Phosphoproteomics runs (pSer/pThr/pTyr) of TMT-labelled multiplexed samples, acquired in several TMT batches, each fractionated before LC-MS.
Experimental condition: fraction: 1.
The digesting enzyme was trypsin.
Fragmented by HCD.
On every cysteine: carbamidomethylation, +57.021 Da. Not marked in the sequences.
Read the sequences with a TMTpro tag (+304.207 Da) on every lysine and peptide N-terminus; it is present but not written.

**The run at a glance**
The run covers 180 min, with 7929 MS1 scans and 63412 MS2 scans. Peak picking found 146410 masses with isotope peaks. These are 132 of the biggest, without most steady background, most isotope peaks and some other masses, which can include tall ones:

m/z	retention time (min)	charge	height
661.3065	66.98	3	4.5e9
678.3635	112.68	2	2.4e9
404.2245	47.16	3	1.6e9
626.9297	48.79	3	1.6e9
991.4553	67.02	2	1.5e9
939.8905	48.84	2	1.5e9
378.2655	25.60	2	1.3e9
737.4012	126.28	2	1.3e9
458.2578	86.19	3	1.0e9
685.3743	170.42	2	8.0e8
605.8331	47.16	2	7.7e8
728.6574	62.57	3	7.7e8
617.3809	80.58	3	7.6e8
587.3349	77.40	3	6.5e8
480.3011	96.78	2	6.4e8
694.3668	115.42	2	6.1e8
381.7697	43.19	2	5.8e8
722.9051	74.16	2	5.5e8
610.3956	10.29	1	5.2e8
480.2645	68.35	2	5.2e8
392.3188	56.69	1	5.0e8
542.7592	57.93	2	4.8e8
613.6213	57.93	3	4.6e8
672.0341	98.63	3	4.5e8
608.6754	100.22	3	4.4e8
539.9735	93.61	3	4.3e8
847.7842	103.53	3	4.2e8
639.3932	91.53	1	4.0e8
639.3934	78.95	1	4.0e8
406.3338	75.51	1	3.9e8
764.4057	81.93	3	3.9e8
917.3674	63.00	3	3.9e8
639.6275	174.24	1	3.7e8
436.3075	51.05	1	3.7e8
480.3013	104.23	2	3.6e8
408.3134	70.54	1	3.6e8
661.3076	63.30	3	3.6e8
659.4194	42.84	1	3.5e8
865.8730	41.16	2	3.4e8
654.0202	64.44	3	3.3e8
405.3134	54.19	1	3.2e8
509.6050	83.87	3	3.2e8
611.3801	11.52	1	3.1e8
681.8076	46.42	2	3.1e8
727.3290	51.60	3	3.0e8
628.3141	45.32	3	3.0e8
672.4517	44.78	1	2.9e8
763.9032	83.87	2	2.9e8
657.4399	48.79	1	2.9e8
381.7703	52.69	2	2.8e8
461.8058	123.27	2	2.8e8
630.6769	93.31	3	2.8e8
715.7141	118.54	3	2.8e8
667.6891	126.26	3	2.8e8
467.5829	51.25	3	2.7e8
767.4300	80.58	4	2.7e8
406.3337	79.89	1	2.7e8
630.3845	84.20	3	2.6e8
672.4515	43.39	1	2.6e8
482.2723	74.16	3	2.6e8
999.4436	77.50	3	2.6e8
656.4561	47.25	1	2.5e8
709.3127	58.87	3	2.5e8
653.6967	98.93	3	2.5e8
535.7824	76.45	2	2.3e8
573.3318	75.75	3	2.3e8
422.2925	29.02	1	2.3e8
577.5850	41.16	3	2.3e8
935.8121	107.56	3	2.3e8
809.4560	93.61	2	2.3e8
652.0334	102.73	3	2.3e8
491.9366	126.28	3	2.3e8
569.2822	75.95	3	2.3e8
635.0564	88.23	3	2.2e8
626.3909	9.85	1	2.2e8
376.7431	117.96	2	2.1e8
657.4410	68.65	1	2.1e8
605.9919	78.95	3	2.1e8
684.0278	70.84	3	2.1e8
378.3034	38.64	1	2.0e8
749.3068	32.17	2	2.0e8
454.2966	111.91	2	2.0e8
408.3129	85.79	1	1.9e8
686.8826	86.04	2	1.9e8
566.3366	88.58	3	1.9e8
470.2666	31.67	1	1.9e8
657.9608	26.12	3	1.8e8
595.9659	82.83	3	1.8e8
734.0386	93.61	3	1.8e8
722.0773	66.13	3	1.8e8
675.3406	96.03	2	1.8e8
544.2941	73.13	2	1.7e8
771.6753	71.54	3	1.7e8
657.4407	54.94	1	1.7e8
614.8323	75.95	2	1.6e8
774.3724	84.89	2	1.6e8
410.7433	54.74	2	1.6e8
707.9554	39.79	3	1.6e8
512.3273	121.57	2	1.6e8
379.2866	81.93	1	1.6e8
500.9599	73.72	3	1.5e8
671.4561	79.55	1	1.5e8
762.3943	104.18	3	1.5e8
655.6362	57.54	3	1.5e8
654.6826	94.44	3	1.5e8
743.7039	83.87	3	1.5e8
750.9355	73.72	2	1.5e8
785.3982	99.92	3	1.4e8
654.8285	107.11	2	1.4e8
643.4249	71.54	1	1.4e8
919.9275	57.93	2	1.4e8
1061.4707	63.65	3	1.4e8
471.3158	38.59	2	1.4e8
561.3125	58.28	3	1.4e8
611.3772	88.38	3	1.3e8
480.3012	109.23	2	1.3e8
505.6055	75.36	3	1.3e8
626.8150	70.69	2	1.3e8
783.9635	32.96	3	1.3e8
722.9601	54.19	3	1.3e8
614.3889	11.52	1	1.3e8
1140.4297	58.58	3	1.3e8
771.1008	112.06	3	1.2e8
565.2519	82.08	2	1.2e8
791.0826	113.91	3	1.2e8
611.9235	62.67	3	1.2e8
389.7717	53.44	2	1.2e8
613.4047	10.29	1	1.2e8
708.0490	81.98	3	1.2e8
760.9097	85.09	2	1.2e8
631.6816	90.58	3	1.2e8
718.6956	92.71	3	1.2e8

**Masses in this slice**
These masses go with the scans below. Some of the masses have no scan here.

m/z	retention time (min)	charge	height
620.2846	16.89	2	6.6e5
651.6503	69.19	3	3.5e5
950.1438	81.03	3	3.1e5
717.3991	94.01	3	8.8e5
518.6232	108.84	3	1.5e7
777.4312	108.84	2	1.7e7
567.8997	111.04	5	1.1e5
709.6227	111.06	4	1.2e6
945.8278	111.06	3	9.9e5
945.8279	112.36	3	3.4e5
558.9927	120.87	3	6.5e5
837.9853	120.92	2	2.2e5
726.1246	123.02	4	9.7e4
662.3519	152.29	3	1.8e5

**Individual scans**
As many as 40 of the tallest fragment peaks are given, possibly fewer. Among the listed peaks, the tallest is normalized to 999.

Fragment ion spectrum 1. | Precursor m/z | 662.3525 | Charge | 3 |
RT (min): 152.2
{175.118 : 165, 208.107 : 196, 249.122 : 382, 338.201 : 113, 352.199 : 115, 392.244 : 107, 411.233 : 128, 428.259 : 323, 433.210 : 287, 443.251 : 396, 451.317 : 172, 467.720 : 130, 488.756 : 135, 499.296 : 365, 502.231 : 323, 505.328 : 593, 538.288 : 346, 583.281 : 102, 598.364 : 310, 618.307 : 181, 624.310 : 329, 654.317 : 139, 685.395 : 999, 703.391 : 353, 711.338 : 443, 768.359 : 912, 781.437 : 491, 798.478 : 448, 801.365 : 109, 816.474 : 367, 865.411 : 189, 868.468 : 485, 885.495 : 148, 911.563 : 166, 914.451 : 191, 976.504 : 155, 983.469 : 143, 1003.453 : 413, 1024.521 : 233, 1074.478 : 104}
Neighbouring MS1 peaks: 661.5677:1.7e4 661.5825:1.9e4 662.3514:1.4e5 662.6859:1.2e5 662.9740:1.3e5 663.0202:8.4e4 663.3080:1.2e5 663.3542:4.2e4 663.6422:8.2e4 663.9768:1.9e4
Putative peptide: SLS[Phospho]ELCLISVAPGVR
Confidence: very strong, 98%
Labelled peaks:
- 685.40: y7
- 505.33: b2
- 798.48: y8
- 816.47: b5-H3PO4
- 499.30: y5
- 703.39: b4-H3PO4
- 428.26: y4
- 598.36: y6
- 914.45: b5
- 911.56: y9
- 175.12: y1
- 976.50: b6-H3PO4
- 654.32: b3-H2O
- 411.23: y4-NH3
- 801.37: b4
- 392.24: b1
- 1074.48: b6

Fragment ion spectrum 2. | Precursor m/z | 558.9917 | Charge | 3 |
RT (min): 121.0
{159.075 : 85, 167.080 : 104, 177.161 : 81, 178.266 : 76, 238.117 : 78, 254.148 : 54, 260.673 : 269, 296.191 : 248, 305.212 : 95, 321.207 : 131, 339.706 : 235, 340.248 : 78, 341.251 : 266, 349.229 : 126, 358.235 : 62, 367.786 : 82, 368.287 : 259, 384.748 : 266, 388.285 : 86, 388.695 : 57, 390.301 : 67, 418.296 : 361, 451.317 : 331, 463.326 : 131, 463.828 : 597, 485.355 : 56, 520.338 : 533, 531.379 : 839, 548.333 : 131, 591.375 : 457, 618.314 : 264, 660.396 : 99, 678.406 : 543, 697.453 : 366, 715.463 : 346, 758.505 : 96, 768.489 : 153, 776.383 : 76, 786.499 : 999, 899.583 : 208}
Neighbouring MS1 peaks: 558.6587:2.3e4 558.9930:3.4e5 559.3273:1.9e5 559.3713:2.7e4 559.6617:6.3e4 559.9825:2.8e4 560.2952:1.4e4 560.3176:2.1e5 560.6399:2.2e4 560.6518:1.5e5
Putative peptide: ILPSALSAS[Phospho]K
Confidence: very strong, 99%
Labelled peaks:
- 786.50: b5
- 531.38: b2
- 678.41: y4-H3PO4
- 520.34: y2-H3PO4
- 591.38: y3-H3PO4
- 697.45: b4-H2O
- 418.30: b1
- 715.46: b4
- 451.32: y1
- 260.67: y2-H3PO4++
- 618.31: y2
- 296.19: y3-H3PO4++
- 339.71: y4-H3PO4++
- 899.58: b6
- 768.49: b5-H2O
- 758.51: a5
- 305.21: whole tag
- 159.08: SA internal
- 776.38: y4
- 390.30: a1
- 388.70: y4++

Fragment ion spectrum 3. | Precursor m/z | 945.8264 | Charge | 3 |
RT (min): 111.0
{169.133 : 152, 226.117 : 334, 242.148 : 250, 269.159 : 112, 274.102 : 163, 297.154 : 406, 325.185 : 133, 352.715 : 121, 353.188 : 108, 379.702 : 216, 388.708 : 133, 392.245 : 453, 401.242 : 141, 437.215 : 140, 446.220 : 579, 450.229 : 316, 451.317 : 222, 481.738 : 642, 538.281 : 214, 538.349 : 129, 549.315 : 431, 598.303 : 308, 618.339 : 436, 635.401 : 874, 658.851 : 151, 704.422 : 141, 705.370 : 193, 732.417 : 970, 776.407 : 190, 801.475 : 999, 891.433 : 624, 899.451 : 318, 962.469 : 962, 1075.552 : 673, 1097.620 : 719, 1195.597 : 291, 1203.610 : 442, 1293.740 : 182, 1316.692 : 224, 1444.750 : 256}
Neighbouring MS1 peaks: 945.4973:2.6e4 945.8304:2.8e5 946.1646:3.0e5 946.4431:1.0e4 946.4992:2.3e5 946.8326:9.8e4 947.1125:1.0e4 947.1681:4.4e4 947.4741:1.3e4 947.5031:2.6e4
Putative peptide: SPESADALQLQPVPGAAPS[Phospho]PSK
Confidence: very strong, 99%
Labelled peaks:
- 801.48: y5-H3PO4
- 962.47: b7
- 635.40: y3
- 1097.62: y9-H3PO4
- 1075.55: b8
- 891.43: b6
- 392.25: b1
- 1203.61: b9
- 618.34: b3
- 549.32: y9-H3PO4++
- 297.15: PGAA internal
- 226.12: QP internal
- 899.45: y5
- 450.23: y5++
- 598.30: y9++
- 1195.60: y9
- 1444.75: b11
- 242.15: LQ internal
- 1316.69: b10
- 451.32: y1
- 705.37: b4
- 776.41: b5
- 1293.74: y11-H3PO4
- 274.10: SAD internal
- 401.24: y5-H3PO4++
- 704.42: y4-H3PO4
- 325.19: QPV internal
- 538.35: y2
- 352.72: y4-H3PO4++

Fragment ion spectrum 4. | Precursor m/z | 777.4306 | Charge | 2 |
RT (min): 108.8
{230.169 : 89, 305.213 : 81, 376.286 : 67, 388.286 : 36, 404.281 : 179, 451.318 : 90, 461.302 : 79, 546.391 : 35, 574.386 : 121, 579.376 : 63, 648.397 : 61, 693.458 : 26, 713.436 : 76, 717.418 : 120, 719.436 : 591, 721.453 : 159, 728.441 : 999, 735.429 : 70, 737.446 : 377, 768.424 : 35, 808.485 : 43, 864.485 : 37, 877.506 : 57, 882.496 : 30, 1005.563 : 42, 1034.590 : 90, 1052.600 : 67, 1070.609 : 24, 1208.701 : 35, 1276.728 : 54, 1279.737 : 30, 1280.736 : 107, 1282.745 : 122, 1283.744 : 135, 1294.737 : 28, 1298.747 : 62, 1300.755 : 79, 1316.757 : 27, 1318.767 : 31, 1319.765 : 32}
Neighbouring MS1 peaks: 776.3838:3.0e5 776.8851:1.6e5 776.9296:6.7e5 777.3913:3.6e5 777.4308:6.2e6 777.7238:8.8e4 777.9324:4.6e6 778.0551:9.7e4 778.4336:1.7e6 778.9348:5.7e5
Putative peptide: VGLFSS[Phospho]QK
Confidence: very strong, 98%
Labelled peaks:
- 728.44: precursor-H3PO4++
- 404.28: b1
- 721.45: b4
- 574.39: b3
- 451.32: y1
- 305.21: whole tag
- 461.30: b2
- 735.43: y4-H3PO4
- 376.29: a1
- 1052.60: y7-H3PO4
- 579.38: y2
- 648.40: y3-H3PO4
- 877.51: b6-H3PO4
- 808.49: b5
- 1005.56: b7-H3PO4
- 546.39: a3
- 768.42: precursor-H2O++
- 882.50: y5-H3PO4
- 693.46: a4

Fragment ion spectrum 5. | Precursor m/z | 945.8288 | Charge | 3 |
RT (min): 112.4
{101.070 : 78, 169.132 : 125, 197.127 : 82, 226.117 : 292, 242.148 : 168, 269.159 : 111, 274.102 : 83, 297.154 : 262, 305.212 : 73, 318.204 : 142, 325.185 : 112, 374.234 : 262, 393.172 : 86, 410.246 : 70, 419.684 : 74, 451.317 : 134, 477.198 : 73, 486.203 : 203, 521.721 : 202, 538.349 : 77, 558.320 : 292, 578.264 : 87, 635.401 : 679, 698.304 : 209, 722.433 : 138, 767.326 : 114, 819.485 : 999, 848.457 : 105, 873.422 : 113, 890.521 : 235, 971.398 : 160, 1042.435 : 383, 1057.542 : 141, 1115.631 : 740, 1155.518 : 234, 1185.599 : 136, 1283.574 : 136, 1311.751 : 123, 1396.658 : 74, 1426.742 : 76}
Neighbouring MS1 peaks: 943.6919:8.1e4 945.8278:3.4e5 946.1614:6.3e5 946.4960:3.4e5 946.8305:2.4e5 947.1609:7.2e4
Same precursor as scan 3. A modification may sit on another residue here, which would move the fragments between the two sites. The peaks in common include scan 3's y1, y2 and y3.
Putative peptide: S[Phospho]PESADALQLQPVPGAAPSPSK
Confidence: very strong, 99%
Labelled peaks:
- 819.49: y5
- 1115.63: y9
- 635.40: y3
- 1042.44: b7
- 226.12: QP internal
- 558.32: y9++
- 297.15: PGAA internal
- 890.52: y6
- 1155.52: b8
- 698.30: b3
- 242.15: LQ internal
- 971.40: b6
- 318.20: y3++
- 1057.54: b8-H3PO4
- 722.43: y4
- 1185.60: b9-H3PO4
- 1283.57: b9
- 451.32: y1
- 169.13: PV-CO internal
- 1311.75: y11
- 767.33: b4-H2O
- 873.42: b6-H3PO4
- 325.19: QPV internal
- 274.10: SAD internal
- 197.13: PV internal
- 101.07: Imm-Q
- 538.35: y2
- 1426.74: b11-H3PO4
- 1396.66: b10
- 305.21: whole tag
- 410.25: y5++

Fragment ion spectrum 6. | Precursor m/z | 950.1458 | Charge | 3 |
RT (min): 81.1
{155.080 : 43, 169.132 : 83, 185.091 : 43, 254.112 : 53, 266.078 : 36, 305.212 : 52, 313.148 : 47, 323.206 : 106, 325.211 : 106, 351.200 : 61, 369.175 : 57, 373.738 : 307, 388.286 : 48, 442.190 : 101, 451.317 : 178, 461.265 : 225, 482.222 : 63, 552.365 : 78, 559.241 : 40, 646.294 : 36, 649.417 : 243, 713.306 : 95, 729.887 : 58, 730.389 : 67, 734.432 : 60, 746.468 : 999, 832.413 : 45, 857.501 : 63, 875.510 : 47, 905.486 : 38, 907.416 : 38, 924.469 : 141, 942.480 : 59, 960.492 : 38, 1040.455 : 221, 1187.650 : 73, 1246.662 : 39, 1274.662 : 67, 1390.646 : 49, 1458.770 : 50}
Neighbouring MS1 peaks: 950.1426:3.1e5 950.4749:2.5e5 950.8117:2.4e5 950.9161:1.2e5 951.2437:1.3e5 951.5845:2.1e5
Putative peptide: SS[Phospho]PPATDPGPVPSSPSQEPPTK
Confidence: moderate, 80%
Other contenders: S[Phospho]SPPATDPGPVPSSPSQEPPTK (very weak, 10%)
The peaks do not settle the modification site.
Labelled peaks under the best match:
- 746.47: y4
- 373.74: y4++
- 649.42: y3
- 461.27: b2-H3PO4
- 1040.46: b7
- 451.32: y1
- 325.21: y3++
- 442.19: PSQE internal
- 552.37: y2
- 1187.65: y8
- 730.39: y11++ iso1
- 482.22: PPATD internal
- 857.50: y5-H2O
- 351.20: PGPV internal
- 942.48: b7-H3PO4
- 729.89: y11++
- 369.18: PSSP internal
- 305.21: whole tag
- 1458.77: y11
- 1390.65: b11
- 313.15: PSQ internal
- 875.51: y5
- 185.09: PS internal
- 155.08: PG internal
- 559.24: b2
- 907.42: b6-H2O

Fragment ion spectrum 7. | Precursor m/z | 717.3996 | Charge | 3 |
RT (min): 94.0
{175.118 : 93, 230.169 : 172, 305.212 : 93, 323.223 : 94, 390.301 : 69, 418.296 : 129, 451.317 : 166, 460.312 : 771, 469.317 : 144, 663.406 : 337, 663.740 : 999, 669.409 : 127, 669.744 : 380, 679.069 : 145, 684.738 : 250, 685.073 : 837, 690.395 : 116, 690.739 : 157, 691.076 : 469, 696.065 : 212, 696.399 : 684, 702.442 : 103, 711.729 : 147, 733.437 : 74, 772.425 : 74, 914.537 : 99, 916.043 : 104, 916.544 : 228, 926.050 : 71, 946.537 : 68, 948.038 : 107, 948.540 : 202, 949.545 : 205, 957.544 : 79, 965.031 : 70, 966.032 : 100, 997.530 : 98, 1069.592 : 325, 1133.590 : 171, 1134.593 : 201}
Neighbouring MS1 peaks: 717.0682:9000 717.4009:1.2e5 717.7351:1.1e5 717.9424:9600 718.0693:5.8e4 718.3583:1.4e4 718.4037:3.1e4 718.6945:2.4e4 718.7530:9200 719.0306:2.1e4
Putative peptide: LKS[Phospho]PSLAIM[Oxidation]STAAR
Confidence: very weak, 25%
Other contenders: MVGTPRPPPGGHSFPRR (very weak, 10%)
More than one sequence is compatible with the scan.
Labelled peaks under the best match:
- 460.31: b3-H3PO4++
- 684.74: precursor-H3PO4+++
- 696.07: precursor-CH4SO+++
- 1134.59: y11 iso1
- 1133.59: y11
- 711.73: precursor-NH3+++
- 418.30: b1
- 305.21: whole tag
- 175.12: y1
- 390.30: a1

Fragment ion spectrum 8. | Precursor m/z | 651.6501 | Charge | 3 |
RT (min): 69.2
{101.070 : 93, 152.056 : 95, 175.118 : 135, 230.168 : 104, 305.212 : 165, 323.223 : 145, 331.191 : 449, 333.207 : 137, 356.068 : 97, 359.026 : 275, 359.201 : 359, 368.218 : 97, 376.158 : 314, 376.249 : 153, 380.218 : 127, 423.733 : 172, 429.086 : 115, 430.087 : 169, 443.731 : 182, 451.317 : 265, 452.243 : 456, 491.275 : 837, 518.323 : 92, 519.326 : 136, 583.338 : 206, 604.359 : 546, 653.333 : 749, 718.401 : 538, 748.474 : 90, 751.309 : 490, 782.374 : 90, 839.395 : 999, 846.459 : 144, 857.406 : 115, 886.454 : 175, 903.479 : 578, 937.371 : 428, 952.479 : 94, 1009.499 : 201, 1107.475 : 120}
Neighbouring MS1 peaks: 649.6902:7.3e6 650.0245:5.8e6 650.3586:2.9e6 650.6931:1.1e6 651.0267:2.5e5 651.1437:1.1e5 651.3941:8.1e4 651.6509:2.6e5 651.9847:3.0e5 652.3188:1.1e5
Putative peptide: ADLNQGIGEPQS[Phospho]PSR
Confidence: very strong, 98%
Labelled peaks:
- 839.40: y8-H3PO4
- 491.28: b2
- 653.33: y6-H3PO4
- 903.48: b6
- 604.36: b3
- 718.40: b4
- 751.31: y6
- 937.37: y8
- 359.20: y3
- 376.16: y6++
- 1009.50: y10-H3PO4
- 886.45: b6-NH3
- 305.21: whole tag
- 376.25: b1
- 846.46: b5
- 175.12: y1
- 1107.48: y10
- 952.48: y9-H3PO4
- 101.07: Imm-Q
- 782.37: y7-H3PO4

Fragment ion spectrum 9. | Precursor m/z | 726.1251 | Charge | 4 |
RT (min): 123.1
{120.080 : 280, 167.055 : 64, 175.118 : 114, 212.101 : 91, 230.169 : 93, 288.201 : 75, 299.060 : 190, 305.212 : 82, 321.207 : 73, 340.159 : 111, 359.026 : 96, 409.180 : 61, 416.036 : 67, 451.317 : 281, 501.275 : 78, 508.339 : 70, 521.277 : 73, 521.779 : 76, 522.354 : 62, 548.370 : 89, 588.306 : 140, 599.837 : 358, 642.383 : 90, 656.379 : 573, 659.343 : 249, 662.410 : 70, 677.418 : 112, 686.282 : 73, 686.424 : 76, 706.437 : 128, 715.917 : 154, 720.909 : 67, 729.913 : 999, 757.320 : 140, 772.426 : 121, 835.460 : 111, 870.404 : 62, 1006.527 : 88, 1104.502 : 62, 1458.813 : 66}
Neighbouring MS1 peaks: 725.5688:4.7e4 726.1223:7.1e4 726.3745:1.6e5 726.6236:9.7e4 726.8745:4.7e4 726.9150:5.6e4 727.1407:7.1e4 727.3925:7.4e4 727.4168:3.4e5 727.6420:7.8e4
Putative peptide: KATCELFPNQSFLASGSS[Phospho]IR
Confidence: weak, 60%
Other contenders: KATCELFPNQSFLASGS[Phospho]SIR (very weak, 35%)
The peaks do not settle the modification site.
Labelled peaks under the best match:
- 729.91: b7++
- 656.38: b6++
- 599.84: b5++
- 120.08: Imm-F
- 659.34: y7-H3PO4
- 588.31: y6-H3PO4
- 757.32: y7
- 772.43: y8-H3PO4
- 175.12: y1
- 835.46: b9++
- 340.16: PNQ internal
- 212.10: PN internal
- 1006.53: y10-H3PO4
- 305.21: whole tag
- 501.28: y5-H3PO4
- 288.20: y2
- 686.28: y6
- 720.91: b7-H2O++
- 1458.81: b7
- 1104.50: y10
- 870.40: y8

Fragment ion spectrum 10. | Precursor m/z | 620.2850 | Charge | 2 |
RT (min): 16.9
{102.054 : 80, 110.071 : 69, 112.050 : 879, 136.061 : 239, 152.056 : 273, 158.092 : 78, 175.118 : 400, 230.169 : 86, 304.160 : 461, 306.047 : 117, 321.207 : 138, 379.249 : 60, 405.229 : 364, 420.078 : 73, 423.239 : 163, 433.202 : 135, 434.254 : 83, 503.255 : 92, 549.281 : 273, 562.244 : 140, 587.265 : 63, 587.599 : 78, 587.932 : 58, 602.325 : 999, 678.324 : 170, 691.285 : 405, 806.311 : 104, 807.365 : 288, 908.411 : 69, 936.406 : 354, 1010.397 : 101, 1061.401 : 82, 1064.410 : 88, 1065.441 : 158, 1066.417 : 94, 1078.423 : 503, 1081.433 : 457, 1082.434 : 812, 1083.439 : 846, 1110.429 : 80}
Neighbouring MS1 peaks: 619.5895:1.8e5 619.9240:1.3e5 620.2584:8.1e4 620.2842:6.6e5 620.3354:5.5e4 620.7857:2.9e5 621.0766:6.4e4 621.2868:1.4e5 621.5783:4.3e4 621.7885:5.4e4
Putative peptide: EDEEEER
Confidence: very strong, 99%
Labelled peaks:
- 304.16: y2
- 691.29: y5
- 175.12: y1
- 936.41: b5
- 807.37: b4
- 549.28: b2
- 678.32: b3
- 1065.44: b6
- 562.24: y4
- 433.20: y3
- 806.31: y6
- 434.25: b1
- 102.05: Imm-E
- 158.09: y1-NH3
- 908.41: a5

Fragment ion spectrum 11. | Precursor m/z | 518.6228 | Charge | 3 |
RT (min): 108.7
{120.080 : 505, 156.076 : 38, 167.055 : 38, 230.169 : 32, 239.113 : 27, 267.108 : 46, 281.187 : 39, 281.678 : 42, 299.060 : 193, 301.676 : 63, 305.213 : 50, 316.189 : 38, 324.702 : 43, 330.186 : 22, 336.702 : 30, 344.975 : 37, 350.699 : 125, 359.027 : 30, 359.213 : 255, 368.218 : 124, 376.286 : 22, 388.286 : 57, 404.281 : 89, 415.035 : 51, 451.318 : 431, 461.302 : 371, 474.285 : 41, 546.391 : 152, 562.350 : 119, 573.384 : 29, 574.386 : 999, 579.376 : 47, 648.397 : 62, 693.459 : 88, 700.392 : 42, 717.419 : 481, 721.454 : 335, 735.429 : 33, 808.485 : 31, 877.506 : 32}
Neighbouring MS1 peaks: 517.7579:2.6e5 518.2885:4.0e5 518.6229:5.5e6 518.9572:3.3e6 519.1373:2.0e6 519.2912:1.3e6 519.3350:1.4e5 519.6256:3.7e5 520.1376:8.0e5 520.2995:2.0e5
The same neutral mass as scan 4, at another charge and at about the same time. Recurring here: scan 4's b1, b2, b3, b4, b5, y1 and y2.
Putative peptide: VGLFSS[Phospho]QK
Confidence: very strong, 99%
Labelled peaks:
- 574.39: b3
- 120.08: Imm-F
- 451.32: y1
- 461.30: b2
- 721.45: b4
- 546.39: a3
- 368.22: y4-H3PO4++
- 562.35: y2-NH3
- 404.28: b1
- 693.46: a4
- 648.40: y3-H3PO4
- 305.21: whole tag
- 579.38: y2
- 324.70: y3-H3PO4++
- 281.68: y2-NH3++
- 735.43: y4-H3PO4
- 877.51: b6-H3PO4
- 808.49: b5
- 376.29: a1

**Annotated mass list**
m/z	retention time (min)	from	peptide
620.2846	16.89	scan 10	EDEEEER
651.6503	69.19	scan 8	ADLNQGIGEPQS[Phospho]PSR
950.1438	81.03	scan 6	SS[Phospho]PPATDPGPVPSSPSQEPPTK (site uncertain)
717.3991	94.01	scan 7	LKS[Phospho]PSLAIM[Oxidation]STAAR (only a guess)
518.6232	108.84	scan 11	VGLFSS[Phospho]QK
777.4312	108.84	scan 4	VGLFSS[Phospho]QK
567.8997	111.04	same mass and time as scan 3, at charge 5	SPESADALQLQPVPGAAPS[Phospho]PSK
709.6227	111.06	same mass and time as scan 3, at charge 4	SPESADALQLQPVPGAAPS[Phospho]PSK
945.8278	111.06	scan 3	SPESADALQLQPVPGAAPS[Phospho]PSK
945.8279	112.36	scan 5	S[Phospho]PESADALQLQPVPGAAPSPSK
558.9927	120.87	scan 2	ILPSALSAS[Phospho]K
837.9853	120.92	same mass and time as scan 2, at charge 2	ILPSALSAS[Phospho]K
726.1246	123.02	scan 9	KATCELFPNQSFLASGSS[Phospho]IR (site uncertain)
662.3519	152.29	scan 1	SLS[Phospho]ELCLISVAPGVR